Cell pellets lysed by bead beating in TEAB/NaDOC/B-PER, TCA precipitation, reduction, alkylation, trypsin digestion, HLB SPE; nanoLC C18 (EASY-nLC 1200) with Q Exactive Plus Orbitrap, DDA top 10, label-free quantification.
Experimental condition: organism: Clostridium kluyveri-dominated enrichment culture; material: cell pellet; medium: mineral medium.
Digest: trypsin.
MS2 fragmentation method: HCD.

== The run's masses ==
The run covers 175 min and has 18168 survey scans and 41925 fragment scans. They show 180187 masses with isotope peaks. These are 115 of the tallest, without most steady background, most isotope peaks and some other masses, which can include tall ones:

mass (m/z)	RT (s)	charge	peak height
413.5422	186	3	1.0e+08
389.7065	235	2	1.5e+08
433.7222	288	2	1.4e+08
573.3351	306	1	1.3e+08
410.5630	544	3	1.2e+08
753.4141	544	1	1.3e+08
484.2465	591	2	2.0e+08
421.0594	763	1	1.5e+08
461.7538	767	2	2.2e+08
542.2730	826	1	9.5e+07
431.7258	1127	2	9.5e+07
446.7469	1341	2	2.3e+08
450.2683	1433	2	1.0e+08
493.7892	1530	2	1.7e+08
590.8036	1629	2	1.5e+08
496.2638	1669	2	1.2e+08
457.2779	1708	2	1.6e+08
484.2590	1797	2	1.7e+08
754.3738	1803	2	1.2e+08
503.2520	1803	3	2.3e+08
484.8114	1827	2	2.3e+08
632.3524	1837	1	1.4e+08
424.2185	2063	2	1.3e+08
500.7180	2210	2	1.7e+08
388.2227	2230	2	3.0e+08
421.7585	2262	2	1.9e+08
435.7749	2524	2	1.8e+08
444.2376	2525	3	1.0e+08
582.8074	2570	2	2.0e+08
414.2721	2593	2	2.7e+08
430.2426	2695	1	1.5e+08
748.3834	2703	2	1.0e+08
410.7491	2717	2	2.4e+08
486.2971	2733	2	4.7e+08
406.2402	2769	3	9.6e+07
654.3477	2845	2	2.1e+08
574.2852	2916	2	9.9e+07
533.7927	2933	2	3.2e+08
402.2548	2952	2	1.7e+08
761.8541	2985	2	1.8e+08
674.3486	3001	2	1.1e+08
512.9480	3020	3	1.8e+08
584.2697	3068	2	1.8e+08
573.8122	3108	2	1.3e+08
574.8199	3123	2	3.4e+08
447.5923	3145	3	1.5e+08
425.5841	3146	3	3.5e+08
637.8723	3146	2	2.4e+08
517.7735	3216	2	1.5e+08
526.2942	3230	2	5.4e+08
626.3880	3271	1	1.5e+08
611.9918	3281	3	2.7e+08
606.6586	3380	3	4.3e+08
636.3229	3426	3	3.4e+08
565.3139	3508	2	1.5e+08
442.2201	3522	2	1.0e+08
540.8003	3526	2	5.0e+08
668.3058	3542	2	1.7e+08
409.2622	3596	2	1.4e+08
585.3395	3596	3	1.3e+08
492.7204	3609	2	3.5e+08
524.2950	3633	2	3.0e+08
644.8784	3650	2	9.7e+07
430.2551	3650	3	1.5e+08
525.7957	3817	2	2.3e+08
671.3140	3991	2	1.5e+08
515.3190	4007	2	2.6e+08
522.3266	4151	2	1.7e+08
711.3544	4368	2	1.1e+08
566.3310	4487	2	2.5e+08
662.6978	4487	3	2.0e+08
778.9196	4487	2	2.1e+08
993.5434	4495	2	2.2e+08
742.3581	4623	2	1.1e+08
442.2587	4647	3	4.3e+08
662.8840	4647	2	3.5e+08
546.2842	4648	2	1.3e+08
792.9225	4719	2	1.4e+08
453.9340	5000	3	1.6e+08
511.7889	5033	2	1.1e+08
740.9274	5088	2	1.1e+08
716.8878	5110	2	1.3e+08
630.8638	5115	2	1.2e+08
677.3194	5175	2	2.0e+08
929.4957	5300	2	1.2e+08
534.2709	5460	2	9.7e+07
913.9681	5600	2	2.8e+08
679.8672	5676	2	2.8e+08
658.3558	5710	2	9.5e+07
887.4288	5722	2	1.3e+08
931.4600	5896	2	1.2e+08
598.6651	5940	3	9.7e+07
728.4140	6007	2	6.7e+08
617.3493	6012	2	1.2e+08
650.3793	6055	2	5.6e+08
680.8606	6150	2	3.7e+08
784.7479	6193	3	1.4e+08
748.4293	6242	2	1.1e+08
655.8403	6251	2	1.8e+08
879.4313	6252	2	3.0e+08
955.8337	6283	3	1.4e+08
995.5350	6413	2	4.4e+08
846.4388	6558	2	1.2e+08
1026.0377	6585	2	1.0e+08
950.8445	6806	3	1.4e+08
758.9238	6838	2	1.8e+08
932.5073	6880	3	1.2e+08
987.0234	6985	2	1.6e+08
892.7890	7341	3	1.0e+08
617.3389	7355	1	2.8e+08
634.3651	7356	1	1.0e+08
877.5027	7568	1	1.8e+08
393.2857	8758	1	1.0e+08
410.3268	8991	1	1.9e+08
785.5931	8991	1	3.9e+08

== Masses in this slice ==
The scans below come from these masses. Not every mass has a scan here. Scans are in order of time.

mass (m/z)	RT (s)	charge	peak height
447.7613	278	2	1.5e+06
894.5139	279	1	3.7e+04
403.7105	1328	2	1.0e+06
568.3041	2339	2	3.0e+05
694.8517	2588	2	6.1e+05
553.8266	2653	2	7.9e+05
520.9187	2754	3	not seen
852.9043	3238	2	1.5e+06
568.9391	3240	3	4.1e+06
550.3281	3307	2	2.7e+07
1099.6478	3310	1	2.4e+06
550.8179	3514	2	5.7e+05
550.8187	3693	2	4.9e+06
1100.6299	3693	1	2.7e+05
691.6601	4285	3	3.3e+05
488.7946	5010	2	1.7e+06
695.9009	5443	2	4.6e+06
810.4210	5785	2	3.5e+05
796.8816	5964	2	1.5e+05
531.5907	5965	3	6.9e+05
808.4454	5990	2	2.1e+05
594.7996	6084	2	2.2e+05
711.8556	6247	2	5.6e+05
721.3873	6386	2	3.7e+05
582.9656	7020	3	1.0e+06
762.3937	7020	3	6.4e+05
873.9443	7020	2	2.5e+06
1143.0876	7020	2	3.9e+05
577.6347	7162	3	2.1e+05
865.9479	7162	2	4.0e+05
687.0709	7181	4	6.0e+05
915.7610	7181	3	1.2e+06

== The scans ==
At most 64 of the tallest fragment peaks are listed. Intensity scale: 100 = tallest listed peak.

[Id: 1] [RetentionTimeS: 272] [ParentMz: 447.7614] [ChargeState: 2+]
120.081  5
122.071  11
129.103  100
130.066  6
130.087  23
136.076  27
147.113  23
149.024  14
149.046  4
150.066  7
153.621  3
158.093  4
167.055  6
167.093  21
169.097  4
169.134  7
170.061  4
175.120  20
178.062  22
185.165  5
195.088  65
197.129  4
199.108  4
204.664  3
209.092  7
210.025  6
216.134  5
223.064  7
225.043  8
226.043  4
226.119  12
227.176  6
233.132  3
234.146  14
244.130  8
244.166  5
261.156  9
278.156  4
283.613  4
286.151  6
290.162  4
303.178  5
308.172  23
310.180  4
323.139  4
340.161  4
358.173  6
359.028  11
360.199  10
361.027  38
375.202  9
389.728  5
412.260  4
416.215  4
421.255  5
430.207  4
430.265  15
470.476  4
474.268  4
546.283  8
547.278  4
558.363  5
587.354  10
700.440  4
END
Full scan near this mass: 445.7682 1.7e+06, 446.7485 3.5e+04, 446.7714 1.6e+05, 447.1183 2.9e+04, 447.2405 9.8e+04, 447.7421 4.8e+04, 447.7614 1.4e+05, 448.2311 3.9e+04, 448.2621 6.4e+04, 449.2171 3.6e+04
Assignments: 147.113 y1 +K | 261.156 y2 +N | 375.202 y3 +N | 474.268 y4 +V | 587.354 y5 +L | 700.440 y6 +I | 195.088 b2 +GH | 308.172 b3 +I | 421.255 b4 +L | 129.103 y1-H2O | 130.087 y1-NH3 | 244.130 y2-NH3 | 358.173 y3-NH3 | 290.162 b3-H2O | 167.093 a2
Best hit: GHILVNNK (99%)

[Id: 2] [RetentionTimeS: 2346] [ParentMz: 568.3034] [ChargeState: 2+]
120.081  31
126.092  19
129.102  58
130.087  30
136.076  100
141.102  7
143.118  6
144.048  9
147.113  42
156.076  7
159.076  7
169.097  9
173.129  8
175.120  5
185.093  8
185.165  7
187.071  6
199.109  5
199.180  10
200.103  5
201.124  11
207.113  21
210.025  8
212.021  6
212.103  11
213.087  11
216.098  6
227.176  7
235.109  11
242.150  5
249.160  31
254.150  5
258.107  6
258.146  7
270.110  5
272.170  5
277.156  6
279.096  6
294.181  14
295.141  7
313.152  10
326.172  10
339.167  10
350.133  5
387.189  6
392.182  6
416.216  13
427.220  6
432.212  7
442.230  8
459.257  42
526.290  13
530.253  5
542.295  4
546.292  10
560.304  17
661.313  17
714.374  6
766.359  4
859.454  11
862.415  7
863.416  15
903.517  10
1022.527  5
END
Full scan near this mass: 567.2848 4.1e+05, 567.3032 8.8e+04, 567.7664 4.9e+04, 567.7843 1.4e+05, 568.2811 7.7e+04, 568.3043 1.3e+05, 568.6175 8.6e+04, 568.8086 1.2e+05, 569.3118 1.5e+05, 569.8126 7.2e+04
Assignments: 147.113 y1 +K | 459.257 y4 +PNT | 560.304 y5 +T | 859.454 y8 +DAI | 1022.527 y9 +Y | 277.156 b2 +IY | 392.182 b3 +D | 129.102 y1-H2O | 130.087 y1-NH3 | 442.230 y4-NH3 | 542.295 y5-H2O | 249.160 a2 | 295.141 int. TPN-H2O | 313.152 int. TPN | 350.133 int. YDA | 136.076 imm Y
Best hit: IYDAITPNTK (95%)

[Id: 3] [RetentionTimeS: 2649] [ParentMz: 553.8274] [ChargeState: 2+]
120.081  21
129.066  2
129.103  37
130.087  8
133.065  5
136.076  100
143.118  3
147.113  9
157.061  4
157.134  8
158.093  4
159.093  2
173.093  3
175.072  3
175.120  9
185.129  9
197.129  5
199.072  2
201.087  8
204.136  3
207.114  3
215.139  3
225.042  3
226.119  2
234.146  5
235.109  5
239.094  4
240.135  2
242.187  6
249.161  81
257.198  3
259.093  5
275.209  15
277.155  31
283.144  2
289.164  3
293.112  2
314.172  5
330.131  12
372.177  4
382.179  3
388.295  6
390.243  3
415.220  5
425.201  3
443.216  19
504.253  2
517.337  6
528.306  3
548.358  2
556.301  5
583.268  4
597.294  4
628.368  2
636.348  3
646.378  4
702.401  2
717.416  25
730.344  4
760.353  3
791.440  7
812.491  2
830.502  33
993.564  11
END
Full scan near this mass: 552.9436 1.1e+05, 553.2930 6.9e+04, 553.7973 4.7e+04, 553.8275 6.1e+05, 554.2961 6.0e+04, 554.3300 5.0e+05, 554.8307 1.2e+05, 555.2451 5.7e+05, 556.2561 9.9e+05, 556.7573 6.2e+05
Assignments: 147.113 y1 +K | 275.209 y2 +K | 388.295 y3 +I | 517.337 y4 +E | 646.378 y5 +E | 717.416 y6 +A | 830.502 y7 +L | 993.564 y8 +Y | 277.155 b2 +LY | 390.243 b3 +L | 129.103 y1-H2O | 130.087 y1-NH3 | 257.198 y2-H2O | 628.368 y5-H2O | 812.491 y7-H2O | 249.161 a2 | 157.134 int. LA-CO | 173.093 int. AE-CO | 185.129 int. LA | 201.087 int. AE | 242.187 int. IK | 259.093 int. EE | 314.172 int. LAE | 330.131 int. AEE | 372.177 int. EEI | 443.216 int. LAEE | 136.076 imm Y
Best hit: LYLAEEIKK (99%)

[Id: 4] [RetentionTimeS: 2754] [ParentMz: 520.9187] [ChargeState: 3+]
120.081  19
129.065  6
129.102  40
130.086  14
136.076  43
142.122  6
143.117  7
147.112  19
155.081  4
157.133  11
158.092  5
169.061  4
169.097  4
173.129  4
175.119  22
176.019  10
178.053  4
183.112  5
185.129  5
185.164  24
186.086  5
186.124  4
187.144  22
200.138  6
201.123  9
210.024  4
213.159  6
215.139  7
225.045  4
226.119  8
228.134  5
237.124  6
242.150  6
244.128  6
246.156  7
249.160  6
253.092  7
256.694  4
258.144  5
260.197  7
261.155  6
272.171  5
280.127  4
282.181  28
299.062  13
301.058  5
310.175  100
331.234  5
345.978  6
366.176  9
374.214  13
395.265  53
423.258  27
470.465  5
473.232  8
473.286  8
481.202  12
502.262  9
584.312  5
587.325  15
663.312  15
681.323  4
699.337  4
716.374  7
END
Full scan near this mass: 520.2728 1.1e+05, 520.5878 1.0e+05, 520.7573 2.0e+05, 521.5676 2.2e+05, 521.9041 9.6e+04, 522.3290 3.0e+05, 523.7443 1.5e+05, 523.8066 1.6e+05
Assignments: 175.119 y1 +R | 246.156 y2 +A | 374.214 y3 +Q | 473.286 y4 +V | 587.325 y5 +N | 716.374 y6 +E | 366.176 b3 +DIH | 481.202 b4 +D | 681.323 b6 +VT | 158.092 y1-NH3 | 699.337 y6-NH3 | 663.312 b6-H2O | 201.123 a2 | 136.076 imm Y
Best hit: DIHDVTYENVQAR via the M+1 peak (99%)

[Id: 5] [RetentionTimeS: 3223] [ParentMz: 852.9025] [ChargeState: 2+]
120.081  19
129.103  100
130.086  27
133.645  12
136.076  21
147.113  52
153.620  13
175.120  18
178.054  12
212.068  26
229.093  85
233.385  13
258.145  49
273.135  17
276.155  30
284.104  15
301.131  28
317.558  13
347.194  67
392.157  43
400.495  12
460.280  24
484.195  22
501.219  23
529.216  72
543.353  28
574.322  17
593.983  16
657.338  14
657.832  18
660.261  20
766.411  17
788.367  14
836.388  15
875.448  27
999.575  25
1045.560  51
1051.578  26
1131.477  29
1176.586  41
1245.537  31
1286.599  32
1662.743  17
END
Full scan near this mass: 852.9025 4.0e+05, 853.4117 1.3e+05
Assignments: 147.113 y1 +K | 276.155 y2 +E | 347.194 y3 +A | 460.280 y4 +I | 574.322 y5 +N | 875.448 y8 +TAE | 1045.560 y10 +GI | 1176.586 y11 +M | 657.338 y12^2 +H | 229.093 b2 +NN | 392.157 b3 +Y | 529.216 b4 +H | 660.261 b5 +M | 1131.477 b10 | 1245.537 b11 +N | 129.103 y1-H2O | 130.086 y1-NH3 | 258.145 y2-H2O | 212.068 b2-NH3 | 501.219 a4 | 273.135 int. YH-CO | 301.131 int. YH | 136.076 imm Y
Best hit: NNYHMGITAENIAEK (99%)

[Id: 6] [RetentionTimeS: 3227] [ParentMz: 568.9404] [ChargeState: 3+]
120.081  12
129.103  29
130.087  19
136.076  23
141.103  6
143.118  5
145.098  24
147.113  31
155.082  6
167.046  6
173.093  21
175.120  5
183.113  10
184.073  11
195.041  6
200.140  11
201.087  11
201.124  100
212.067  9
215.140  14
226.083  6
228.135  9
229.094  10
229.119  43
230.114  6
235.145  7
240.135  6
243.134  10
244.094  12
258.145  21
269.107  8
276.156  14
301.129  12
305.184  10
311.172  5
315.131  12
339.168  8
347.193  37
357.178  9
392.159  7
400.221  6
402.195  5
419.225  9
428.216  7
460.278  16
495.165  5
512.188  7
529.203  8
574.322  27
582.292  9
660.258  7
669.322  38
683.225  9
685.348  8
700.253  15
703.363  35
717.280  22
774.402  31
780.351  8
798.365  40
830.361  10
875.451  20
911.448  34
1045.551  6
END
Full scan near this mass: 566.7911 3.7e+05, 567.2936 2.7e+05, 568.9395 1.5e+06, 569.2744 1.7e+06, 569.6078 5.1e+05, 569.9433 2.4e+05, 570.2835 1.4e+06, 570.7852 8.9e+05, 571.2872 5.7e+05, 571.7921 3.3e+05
Same neutral mass as scan 5, in a different charge state and at about the same time. Shared peaks include that scan's b5, y1, y2, y3, y4, y5, y8 and y10.
Assignments: 147.113 y1 +K | 276.156 y2 +E | 347.193 y3 +A | 460.278 y4 +I | 574.322 y5 +N | 703.363 y6 +E | 774.402 y7 +A | 875.451 y8 +T | 1045.551 y10 +GI | 229.094 b2 +NN | 392.159 b3 +Y | 660.258 b5 +HM | 717.280 b6 +G | 830.361 b7 +I | 129.103 y1-H2O | 130.087 y1-NH3 | 258.145 y2-H2O | 685.348 y6-H2O | 212.067 b2-NH3 | 512.188 b4-NH3 | 700.253 b6-NH3 | 315.131 int. AEN | 339.168 int. ENI-H2O | 357.178 int. ENI | 428.216 int. AENI | 136.076 imm Y
Best hit: NNYHMGITAENIAEK (99%)

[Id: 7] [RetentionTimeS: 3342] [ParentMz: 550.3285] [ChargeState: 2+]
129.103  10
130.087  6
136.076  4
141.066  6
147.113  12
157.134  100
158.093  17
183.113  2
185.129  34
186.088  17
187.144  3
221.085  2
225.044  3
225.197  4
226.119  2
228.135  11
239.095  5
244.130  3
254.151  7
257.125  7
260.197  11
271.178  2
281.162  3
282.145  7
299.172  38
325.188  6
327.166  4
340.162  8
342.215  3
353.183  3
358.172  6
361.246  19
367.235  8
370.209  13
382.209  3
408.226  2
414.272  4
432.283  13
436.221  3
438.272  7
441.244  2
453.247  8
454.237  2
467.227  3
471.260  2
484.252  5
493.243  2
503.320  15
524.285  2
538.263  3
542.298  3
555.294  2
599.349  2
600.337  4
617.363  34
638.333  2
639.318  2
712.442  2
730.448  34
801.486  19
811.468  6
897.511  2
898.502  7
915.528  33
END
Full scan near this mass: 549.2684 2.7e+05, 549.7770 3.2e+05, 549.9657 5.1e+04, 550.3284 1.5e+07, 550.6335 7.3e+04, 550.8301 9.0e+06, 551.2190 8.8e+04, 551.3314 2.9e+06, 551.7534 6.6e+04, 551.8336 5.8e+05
Assignments: 147.113 y1 +K | 260.197 y2 +L | 361.246 y3 +T | 432.283 y4 +A | 503.320 y5 +A | 617.363 y6 +N | 730.448 y7 +L | 801.486 y8 +A | 915.528 y9 +N | 185.129 b2 +AL | 299.172 b3 +N | 370.209 b4 +A | 129.103 y1-H2O | 130.087 y1-NH3 | 414.272 y4-H2O | 599.349 y6-H2O | 600.337 y6-NH3 | 712.442 y7-H2O | 897.511 y9-H2O | 898.502 y9-NH3 | 281.162 b3-H2O | 282.145 b3-NH3 | 353.183 b4-NH3 | 157.134 a2 | 271.178 a3 | 342.215 a4 | 158.093 int. NA-CO | 186.088 int. NA | 226.119 int. AAT-H2O | 228.135 int. LN | 244.130 int. AAT | 257.125 int. NAA | 358.172 int. NAAT
Best hit: ALNALNAATLK (99%)

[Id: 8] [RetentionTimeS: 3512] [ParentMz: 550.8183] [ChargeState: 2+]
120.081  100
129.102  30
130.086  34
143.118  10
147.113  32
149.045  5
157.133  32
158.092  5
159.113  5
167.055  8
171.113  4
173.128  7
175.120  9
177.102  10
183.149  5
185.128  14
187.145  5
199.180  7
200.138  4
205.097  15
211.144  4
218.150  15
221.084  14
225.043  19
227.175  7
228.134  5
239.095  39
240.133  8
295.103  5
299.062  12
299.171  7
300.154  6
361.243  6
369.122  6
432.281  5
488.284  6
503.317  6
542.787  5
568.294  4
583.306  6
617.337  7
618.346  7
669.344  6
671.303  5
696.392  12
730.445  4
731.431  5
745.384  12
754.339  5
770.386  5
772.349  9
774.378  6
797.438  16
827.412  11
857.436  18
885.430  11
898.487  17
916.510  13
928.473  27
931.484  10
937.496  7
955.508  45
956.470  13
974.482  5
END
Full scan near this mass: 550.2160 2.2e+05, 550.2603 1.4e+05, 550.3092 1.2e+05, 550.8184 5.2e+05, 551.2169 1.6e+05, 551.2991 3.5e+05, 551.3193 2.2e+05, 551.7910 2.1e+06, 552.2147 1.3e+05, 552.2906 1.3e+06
Relative to scan 7, this peptide measures about 0.98 Da heavier. Shared peaks include that scan's b2, b3, y1, y3, y4 and y5. Moved by the same mass: that scan's y6 to 618.346, y7 to 731.431, y9 to 916.510.
Assignments: 147.113 y1 +K | 361.243 y3 +TL | 432.281 y4 +A | 503.317 y5 +A | 618.346 y6 +N(deam) | 731.431 y7 +L | 916.510 y9 +NA | 185.128 b2 +AL | 299.171 b3 +N | 129.102 y1-H2O | 130.086 y1-NH3 | 937.496 b10-NH3 | 157.133 a2 | 300.154 int. ALN(deam)
Best hit: ALNALN(deam)AATLK (90%); else ALN(deam)ALNAATLK (5%)
The site of the modification is ambiguous.

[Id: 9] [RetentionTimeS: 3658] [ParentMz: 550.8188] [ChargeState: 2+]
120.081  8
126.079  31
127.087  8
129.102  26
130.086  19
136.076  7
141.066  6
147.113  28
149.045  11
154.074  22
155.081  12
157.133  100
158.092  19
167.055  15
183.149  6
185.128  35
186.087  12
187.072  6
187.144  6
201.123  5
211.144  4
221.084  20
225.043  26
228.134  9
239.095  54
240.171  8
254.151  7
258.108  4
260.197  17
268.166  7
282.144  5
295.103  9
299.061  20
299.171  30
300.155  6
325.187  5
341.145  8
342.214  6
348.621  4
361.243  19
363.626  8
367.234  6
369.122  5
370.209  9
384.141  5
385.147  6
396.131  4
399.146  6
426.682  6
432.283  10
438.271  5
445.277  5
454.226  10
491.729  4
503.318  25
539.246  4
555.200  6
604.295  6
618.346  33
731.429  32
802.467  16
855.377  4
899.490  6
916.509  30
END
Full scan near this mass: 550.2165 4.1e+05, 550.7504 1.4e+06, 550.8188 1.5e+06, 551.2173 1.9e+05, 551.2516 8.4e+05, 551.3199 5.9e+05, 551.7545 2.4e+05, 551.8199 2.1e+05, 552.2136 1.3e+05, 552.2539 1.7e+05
The same precursor as scan 8, but 2 min later. Recurring here: scan 8's b3, y1, y3, y4, y5, y6, y7 and y9.
Assignments: 147.113 y1 +K | 260.197 y2 +L | 361.243 y3 +T | 432.283 y4 +A | 503.318 y5 +A | 618.346 y6 +N(deam) | 731.429 y7 +L | 802.467 y8 +A | 916.509 y9 +N | 185.128 b2 +AL | 299.171 b3 +N | 370.209 b4 +A | 129.102 y1-H2O | 130.086 y1-NH3 | 899.490 y9-NH3 | 282.144 b3-NH3 | 157.133 a2 | 342.214 a4 | 158.092 int. NA-CO | 186.087 int. NA | 187.072 int. N(deam)A | 228.134 int. LN | 258.108 int. N(deam)AA | 300.155 int. ALN(deam)
Best hit: ALNALN(deam)AATLK (99%)

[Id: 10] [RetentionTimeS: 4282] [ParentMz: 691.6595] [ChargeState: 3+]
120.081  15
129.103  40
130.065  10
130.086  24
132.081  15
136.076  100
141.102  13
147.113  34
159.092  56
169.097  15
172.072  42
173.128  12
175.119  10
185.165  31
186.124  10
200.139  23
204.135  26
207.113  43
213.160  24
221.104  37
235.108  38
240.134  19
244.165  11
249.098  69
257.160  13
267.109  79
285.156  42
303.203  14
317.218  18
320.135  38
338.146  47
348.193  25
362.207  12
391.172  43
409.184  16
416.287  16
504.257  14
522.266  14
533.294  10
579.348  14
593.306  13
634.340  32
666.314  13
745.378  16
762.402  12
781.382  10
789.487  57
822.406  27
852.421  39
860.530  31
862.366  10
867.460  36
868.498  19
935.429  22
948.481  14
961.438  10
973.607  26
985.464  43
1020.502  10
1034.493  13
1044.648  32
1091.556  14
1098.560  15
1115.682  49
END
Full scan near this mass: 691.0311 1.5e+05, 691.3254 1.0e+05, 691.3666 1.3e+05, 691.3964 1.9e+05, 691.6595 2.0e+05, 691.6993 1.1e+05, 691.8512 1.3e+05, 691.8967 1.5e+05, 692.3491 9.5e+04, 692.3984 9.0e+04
Assignments: 147.113 y1 +K | 204.135 y2 +G | 317.218 y3 +L | 533.294 y5 +SE | 634.340 y6 +T | 762.402 y7 +Q | 948.481 y8 +W | 862.366 b7 | 961.438 b8 +V | 129.103 y1-H2O | 130.086 y1-NH3 | 186.124 y2-H2O | 745.378 y7-NH3 | 200.139 a2 | 136.076 imm Y | 159.092 imm W
Best hit: NIM(ox)EKDDVYWQTSELGK via the M+1 peak (99%)

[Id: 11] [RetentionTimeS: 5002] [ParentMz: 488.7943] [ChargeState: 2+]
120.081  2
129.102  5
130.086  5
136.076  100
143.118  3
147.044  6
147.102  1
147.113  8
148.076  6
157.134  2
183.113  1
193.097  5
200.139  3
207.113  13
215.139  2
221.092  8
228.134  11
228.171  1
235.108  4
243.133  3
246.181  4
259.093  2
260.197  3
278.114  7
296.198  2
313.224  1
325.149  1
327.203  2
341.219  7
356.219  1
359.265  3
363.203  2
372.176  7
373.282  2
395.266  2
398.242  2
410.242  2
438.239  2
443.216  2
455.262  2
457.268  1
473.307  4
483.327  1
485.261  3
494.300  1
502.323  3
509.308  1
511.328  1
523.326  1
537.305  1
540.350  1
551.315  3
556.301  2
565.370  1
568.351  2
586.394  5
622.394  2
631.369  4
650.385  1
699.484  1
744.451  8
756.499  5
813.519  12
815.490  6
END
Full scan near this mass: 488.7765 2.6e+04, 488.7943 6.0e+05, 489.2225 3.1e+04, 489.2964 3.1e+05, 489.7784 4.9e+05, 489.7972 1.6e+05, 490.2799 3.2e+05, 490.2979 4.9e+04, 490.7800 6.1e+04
Assignments: 147.113 y1 +K | 246.181 y2 +V | 359.265 y3 +L | 473.307 y4 +N | 586.394 y5 +L | 756.499 y7 +GL | 813.519 y8 +G | 221.092 b2 +YG | 278.114 b3 +G | 129.102 y1-H2O | 130.086 y1-NH3 | 228.171 y2-H2O | 193.097 a2 | 200.139 int. LN-CO | 228.134 int. LN | 327.203 int. NLV | 341.219 int. LLN | 398.242 int. GLLN | 136.076 imm Y
Best hit: YGGLLNLVK (99%)

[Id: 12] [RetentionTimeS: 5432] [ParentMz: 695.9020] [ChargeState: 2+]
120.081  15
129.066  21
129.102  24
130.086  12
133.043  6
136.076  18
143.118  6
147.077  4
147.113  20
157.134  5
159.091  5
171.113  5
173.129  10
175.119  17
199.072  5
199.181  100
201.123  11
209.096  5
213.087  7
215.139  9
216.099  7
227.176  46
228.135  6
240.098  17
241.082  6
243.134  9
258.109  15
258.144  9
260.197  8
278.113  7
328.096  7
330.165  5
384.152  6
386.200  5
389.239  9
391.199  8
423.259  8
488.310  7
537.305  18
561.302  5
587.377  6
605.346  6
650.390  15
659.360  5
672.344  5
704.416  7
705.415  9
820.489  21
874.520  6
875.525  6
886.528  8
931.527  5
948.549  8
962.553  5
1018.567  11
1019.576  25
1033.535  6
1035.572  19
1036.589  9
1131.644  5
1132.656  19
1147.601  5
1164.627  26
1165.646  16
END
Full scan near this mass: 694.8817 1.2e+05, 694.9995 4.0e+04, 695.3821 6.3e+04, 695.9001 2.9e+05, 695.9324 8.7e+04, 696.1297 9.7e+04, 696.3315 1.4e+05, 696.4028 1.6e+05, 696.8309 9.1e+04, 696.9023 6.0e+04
Assignments: 147.113 y1 +K | 260.197 y2 +I | 423.259 y3 +Y | 537.305 y4 +N | 650.390 y5 +I | 820.489 y7 +GL | 948.549 y8 +Q | 1035.572 y9 +S | 1164.627 y10 +E | 227.176 b2 +II | 129.102 y1-H2O | 130.086 y1-NH3 | 931.527 y8-NH3 | 1018.567 y9-NH3 | 1147.601 y10-NH3 | 199.181 a2 | 143.118 int. GL-CO | 171.113 int. GL | 215.139 int. IE-CO | 216.099 int. SQ | 228.135 int. IN | 243.134 int. IE | 278.113 int. NY | 330.165 int. IES | 386.200 int. SQGL | 391.199 int. INY | 136.076 imm Y
Best hit: IIESQGLINYIK (99%)

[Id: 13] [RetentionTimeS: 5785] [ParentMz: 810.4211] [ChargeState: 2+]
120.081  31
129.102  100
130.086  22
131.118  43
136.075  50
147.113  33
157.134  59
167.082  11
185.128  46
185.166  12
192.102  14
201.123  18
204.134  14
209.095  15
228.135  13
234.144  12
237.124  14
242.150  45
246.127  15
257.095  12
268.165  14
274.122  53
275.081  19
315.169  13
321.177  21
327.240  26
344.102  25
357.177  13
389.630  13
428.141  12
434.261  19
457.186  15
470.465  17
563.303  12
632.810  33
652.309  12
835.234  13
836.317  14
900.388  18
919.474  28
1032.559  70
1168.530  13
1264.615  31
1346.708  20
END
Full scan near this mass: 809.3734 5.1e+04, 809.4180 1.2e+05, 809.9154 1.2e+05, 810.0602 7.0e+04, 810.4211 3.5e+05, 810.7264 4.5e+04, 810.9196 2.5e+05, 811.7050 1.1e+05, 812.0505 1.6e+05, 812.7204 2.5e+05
Assignments: 147.113 y1 +K | 234.144 y2 +S | 321.177 y3 +S | 434.261 y4 +L | 563.303 y5 +E | 919.474 y8 +NLE | 1032.559 y9 +I | 1346.708 y12 +NSI | 274.122 b2 +IC(cam) | 129.102 y1-H2O | 130.086 y1-NH3 | 457.186 b4-H2O | 246.127 a2 | 315.169 int. NSI | 357.177 int. NLE
Best hit: IC(cam)NSIINLEELSSK (99%)

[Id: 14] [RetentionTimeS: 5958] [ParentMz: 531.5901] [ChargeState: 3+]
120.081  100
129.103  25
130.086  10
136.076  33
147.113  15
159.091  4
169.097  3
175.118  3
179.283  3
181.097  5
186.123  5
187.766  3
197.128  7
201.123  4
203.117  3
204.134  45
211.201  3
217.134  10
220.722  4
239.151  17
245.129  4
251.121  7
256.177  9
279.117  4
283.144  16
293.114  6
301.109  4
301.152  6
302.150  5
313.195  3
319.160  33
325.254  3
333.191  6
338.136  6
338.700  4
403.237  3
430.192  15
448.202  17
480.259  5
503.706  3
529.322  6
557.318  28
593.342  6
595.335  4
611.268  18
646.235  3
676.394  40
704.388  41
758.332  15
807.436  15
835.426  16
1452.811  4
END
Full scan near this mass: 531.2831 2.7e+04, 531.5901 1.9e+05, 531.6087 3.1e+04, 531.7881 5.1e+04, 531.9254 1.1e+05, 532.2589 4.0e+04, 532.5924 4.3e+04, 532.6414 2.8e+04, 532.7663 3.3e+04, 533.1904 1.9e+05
Assignments: 147.113 y1 +K | 204.134 y2 +G | 319.160 y3 +N(deam) | 448.202 y4 +E | 611.268 y5 +Y | 758.332 y6 +F | 256.177 b2 +VR | 557.318 b5 +PFG | 704.388 b6 +F | 835.426 b7 +M | 129.103 y1-H2O | 130.086 y1-NH3 | 186.123 y2-H2O | 301.152 y3-H2O | 430.192 y4-H2O | 239.151 b2-NH3 | 120.081 b2-NH3^2 | 529.322 a5 | 676.394 a6 | 807.436 a7 | 217.134 int. PF-CO | 245.129 int. PF | 251.121 int. FM-CO | 279.117 int. FM | 293.114 int. YE | 302.150 int. PFG | 136.076 imm Y
Best hit: VRPFGFMFYEN(deam)GK (99%)

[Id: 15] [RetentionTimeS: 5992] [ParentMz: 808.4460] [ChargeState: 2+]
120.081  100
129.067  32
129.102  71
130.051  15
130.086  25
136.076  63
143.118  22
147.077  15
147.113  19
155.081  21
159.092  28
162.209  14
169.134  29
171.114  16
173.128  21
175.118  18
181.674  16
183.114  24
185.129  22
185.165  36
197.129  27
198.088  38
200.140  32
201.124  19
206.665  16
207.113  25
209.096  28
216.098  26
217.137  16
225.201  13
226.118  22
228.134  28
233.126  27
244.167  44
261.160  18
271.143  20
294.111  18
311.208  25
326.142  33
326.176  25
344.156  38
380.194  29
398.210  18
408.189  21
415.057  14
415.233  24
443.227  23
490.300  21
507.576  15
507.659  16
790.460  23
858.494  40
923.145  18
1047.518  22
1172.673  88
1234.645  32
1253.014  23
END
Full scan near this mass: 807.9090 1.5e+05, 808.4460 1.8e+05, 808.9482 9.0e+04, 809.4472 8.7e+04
Assignments: 147.113 y1 +K | 244.167 y2 +P | 1172.673 y11 | 129.067 b2 +AG | 216.098 b3 +S | 344.156 b4 +Q | 443.227 b5 +V | 129.102 y1-H2O | 130.086 y1-NH3 | 198.088 b3-H2O | 415.233 a5 | 120.081 imm F
Best hit: AGSQVPFSSINLGIPK via the M+1 peak (85%)

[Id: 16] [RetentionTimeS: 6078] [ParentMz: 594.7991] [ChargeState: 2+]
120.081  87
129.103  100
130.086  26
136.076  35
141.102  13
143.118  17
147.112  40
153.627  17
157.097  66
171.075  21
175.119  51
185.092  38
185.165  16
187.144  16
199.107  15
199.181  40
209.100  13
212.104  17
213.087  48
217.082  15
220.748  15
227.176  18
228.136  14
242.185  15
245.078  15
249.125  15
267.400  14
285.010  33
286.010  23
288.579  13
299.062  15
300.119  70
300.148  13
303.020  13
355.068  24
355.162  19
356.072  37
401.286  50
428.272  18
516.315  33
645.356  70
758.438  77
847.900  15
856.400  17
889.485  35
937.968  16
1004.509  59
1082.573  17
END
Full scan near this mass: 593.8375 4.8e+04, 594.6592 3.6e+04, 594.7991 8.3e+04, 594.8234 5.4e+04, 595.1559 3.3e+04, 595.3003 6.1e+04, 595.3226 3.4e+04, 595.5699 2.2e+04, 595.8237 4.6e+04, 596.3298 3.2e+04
Assignments: 175.119 y1 +R | 401.286 y3 +IL | 516.315 y4 +D | 645.356 y5 +E | 758.438 y6 +L | 889.485 y7 +M | 1004.509 y8 +D | 185.092 b2 +SP | 300.119 b3 +D | 157.097 a2
Best hit: SPDMLEDILR (99%)

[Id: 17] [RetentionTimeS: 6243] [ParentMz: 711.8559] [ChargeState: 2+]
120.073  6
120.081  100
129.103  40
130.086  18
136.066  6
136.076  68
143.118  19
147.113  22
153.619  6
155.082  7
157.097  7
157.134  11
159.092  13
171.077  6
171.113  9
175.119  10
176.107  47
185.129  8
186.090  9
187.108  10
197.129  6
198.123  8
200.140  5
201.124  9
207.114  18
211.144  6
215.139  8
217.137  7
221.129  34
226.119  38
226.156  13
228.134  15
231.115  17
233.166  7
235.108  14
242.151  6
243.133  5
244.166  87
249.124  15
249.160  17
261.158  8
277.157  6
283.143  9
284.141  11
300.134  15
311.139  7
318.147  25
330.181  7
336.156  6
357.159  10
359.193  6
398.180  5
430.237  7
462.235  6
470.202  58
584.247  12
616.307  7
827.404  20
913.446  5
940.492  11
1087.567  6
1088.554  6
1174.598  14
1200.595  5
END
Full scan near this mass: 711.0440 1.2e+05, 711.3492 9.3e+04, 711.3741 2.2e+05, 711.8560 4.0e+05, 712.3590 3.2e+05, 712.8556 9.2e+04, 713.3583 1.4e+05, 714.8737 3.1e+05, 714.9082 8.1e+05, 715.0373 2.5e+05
Assignments: 147.113 y1 +K | 244.166 y2 +P | 359.193 y3 +D | 616.307 y5 +WA | 827.404 y7 +NP | 940.492 y8 +L | 1087.567 y9 +F | 1174.598 y10 +S | 249.124 b2 +FT | 336.156 b3 +S | 129.103 y1-H2O | 130.086 y1-NH3 | 226.156 y2-H2O | 462.235 y8-NH3^2 | 231.115 b2-H2O | 318.147 b3-H2O | 221.129 a2 | 200.140 int. LN-CO | 207.114 int. SF-CO | 228.134 int. LN | 233.166 int. FL-CO | 235.108 int. SF | 261.158 int. FL | 284.141 int. PW | 398.180 int. NPW | 470.202 int. PWAD | 120.081 imm F | 159.092 imm W
Best hit: FTSFLNPWADPK (99%)

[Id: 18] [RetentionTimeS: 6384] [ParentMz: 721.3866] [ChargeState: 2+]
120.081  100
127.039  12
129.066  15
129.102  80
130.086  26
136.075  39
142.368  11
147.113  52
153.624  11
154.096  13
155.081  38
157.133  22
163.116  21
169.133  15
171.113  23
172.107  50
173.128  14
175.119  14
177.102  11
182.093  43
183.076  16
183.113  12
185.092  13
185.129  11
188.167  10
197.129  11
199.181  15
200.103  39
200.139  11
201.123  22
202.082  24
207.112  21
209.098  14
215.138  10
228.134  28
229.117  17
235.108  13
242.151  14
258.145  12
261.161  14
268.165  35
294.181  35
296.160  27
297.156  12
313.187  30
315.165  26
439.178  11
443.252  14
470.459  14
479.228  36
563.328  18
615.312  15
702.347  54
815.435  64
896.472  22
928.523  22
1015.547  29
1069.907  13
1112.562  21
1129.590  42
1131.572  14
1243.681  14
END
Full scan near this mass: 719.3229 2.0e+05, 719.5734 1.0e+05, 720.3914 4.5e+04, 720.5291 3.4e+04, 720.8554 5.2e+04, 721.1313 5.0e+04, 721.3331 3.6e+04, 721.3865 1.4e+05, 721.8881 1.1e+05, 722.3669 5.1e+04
Assignments: 147.113 y1 +K | 294.181 y2 +F | 615.312 y5 +SSF | 702.347 y6 +S | 815.435 y7 +L | 1015.547 y9 +SI | 1129.590 y10 +N | 200.103 b2 +QA | 313.187 b3 +I | 129.102 y1-H2O | 130.086 y1-NH3 | 1112.562 y10-NH3 | 182.093 b2-H2O | 183.076 b2-NH3 | 296.160 b3-NH3 | 1131.572 b11-NH3 | 172.107 a2 | 157.133 int. AI-CO | 173.128 int. SI-CO | 183.113 int. SI-H2O | 185.129 int. AI | 200.139 int. IN-CO | 201.123 int. SI | 202.082 int. NS | 207.112 int. SF-CO | 228.134 int. IN | 235.108 int. SF | 297.156 int. INS-H2O | 315.165 int. INS | 120.081 imm F
Best hit: QAINSILSSSFFK (99%)

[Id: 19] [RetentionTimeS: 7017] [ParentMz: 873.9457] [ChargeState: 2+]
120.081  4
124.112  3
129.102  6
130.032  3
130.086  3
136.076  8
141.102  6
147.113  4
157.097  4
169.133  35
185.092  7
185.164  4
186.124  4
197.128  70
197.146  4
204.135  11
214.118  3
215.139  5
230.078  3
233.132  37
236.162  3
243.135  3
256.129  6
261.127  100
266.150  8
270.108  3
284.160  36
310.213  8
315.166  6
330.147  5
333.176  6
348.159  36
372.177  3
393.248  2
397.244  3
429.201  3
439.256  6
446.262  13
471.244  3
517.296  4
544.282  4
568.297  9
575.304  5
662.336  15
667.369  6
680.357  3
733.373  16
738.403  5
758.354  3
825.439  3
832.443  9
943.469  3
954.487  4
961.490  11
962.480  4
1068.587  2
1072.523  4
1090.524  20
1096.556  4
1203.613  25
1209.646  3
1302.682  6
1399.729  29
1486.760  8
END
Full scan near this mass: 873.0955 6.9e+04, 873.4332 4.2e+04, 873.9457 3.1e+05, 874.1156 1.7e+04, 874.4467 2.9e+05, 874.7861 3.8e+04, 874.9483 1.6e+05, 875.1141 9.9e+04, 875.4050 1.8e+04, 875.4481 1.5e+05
Assignments: 147.113 y1 +K | 204.135 y2 +G | 333.176 y3 +E | 446.262 y4 +L | 575.304 y5 +E | 662.336 y6 +S | 733.373 y7 +A | 832.443 y8 +V | 961.490 y9 +E | 1090.524 y10 +E | 1203.613 y11 +I | 1302.682 y12 +V | 1399.729 y13 +P | 1486.760 y14 +S | 261.127 b2 +M(ox)L | 348.159 b3 +S | 544.282 b5 +PV | 129.102 y1-H2O | 130.086 y1-NH3 | 186.124 y2-H2O | 315.166 y3-H2O | 943.469 y9-H2O | 1072.523 y10-H2O | 197.128 b2-CH4SO | 284.160 b3-CH4SO | 330.147 b3-H2O | 233.132 a2 | 157.097 int. SP-CO | 185.092 int. SP | 215.139 int. IE-CO | 243.135 int. IE | 310.213 int. PVI | 372.177 int. IEE | 397.244 int. LSPV | 429.201 int. EEVA | 439.256 int. PVIE | 471.244 int. VIEE | 568.297 int. PVIEE | 667.369 int. PVIEEV
Best hit: M(ox)LSPVIEEVASELEGK (99%)

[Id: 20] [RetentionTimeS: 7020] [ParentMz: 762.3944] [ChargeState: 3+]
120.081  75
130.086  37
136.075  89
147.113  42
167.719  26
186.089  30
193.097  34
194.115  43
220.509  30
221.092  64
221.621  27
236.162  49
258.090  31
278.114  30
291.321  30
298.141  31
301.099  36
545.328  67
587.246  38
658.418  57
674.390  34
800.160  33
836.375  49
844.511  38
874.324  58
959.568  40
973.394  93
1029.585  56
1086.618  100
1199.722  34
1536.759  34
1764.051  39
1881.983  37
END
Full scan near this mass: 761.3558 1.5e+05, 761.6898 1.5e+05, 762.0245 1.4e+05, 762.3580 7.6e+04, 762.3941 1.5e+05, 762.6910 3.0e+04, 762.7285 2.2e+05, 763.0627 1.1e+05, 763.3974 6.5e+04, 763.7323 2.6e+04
Assignments: 147.113 y1 +K | 545.328 y5 | 658.418 y6 +I | 844.511 y8 +SV | 1029.585 y10 +AN | 1086.618 y11 +G | 587.246 b5 | 874.324 b8 +GDD | 973.394 b9 +V | 130.086 y1-NH3 | 186.089 int. AN | 258.090 int. PC(cam)
Best hit: SPC(cam)EIGDDVLIGANSVILEGVK (90%)

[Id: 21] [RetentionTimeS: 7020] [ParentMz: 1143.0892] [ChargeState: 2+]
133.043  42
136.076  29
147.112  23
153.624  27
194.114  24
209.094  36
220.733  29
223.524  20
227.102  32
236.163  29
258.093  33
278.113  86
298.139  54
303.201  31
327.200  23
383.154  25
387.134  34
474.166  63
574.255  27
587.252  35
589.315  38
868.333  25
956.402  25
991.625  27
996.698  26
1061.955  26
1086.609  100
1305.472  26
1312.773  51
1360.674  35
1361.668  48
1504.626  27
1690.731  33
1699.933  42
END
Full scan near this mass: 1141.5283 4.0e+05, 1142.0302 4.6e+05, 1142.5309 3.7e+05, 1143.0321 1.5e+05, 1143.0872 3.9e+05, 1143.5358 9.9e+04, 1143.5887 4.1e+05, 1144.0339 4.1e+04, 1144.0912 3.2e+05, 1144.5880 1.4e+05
Same neutral mass as scan 20, at another charge and at about the same time. Recurring here: that scan's b5, y1 and y11.
Assignments: 147.112 y1 +K | 303.201 y3 +GV | 1086.609 y11 | 1312.773 y13 +LI | 474.166 b4 | 587.252 b5 +I | 387.134 int. PC(cam)E | 133.043 imm C(cam)
Best hit: SPC(cam)EIGDDVLIGANSVILEGVK (90%)

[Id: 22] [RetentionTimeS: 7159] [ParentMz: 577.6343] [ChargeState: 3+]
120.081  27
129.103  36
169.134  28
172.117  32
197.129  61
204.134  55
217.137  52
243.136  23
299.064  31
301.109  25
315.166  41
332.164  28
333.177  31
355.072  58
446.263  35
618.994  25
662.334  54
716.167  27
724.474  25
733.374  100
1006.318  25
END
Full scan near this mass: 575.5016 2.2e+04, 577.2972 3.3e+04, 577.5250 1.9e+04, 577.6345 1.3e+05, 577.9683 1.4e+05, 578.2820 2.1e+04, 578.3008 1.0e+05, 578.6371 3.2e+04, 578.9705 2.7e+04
Relative to scan 19, the neutral mass is about 16.00 Da lighter. Recurring here: that scan's y2, y3, y4, y6 and y7. Shifted by that mass: that scan's b3 to 332.164.
Assignments: 204.134 y2 +GK | 333.177 y3 +E | 446.263 y4 +L | 662.334 y6 +SE | 733.374 y7 +A | 332.164 b3 +MLS | 129.103 y1-H2O | 315.166 y3-H2O | 217.137 a2 | 169.134 int. PV-CO | 197.129 int. PV | 243.136 int. IE
Best hit: MLSPVIEEVASELEGK (90%)

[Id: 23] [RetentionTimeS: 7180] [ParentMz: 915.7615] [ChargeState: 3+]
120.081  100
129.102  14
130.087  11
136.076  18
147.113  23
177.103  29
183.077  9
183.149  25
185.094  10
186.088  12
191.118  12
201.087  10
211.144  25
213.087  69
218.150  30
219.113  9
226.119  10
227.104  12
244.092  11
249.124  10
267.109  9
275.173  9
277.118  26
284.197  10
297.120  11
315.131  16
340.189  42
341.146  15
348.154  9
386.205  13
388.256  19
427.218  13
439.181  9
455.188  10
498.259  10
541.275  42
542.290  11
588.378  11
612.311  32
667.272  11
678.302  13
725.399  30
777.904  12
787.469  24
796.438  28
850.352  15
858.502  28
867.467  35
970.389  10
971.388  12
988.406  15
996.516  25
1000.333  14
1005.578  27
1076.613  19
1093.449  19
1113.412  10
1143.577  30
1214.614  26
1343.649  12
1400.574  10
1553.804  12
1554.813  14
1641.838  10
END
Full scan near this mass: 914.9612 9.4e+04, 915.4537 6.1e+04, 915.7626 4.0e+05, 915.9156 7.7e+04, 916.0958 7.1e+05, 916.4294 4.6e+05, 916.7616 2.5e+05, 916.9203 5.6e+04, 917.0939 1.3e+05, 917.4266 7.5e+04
Assignments: 147.113 y1 +K | 275.173 y2 +Q | 541.275 y4 +HE | 612.311 y5 +A | 725.399 y6 +L | 796.438 y7 +A | 867.467 y8 +A | 996.516 y9 +E | 1143.577 y10 +F | 1214.614 y11 +A | 1343.649 y12 +E | 1553.804 y14 +PL | 129.102 y1-H2O | 130.087 y1-NH3 | 386.205 y3-H2O | 177.103 a2 | 340.189 int. PLE | 341.146 int. PEN | 348.154 int. EAF | 427.218 int. SPLE | 439.181 int. PDPE | 455.188 int. PENN | 667.272 int. PDPENN | 120.081 imm F | 136.076 imm Y | 1554.813 y14+i
Best hit: GFPDPENNYASPLEAFEAALAHEQK (99%)

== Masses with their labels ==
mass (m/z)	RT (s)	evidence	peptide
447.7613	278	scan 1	GHILVNNK
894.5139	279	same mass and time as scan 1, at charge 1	GHILVNNK
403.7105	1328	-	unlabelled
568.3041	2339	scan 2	IYDAITPNTK
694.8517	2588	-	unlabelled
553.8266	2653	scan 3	LYLAEEIKK
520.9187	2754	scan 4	DIHDVTYENVQAR via the M+1 peak
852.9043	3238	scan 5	NNYHMGITAENIAEK
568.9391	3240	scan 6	NNYHMGITAENIAEK
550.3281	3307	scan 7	ALNALNAATLK
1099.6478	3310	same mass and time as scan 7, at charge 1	ALNALNAATLK
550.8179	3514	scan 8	ALNALN(deam)AATLK (site uncertain)
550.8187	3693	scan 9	ALNALN(deam)AATLK
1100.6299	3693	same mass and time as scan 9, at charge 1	ALNALN(deam)AATLK
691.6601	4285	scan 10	NIM(ox)EKDDVYWQTSELGK via the M+1 peak
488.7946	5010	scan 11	YGGLLNLVK
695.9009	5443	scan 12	IIESQGLINYIK
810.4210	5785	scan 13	IC(cam)NSIINLEELSSK
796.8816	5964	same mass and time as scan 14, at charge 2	VRPFGFMFYEN(deam)GK
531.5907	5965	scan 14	VRPFGFMFYEN(deam)GK
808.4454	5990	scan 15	AGSQVPFSSINLGIPK via the M+1 peak
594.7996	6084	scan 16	SPDMLEDILR
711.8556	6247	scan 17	FTSFLNPWADPK
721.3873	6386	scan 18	QAINSILSSSFFK
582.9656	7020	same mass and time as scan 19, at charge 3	M(ox)LSPVIEEVASELEGK
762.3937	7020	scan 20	SPC(cam)EIGDDVLIGANSVILEGVK
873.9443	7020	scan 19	M(ox)LSPVIEEVASELEGK
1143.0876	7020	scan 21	SPC(cam)EIGDDVLIGANSVILEGVK
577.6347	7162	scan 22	MLSPVIEEVASELEGK
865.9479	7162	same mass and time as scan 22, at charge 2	MLSPVIEEVASELEGK
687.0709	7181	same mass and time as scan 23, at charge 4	GFPDPENNYASPLEAFEAALAHEQK
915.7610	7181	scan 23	GFPDPENNYASPLEAFEAALAHEQK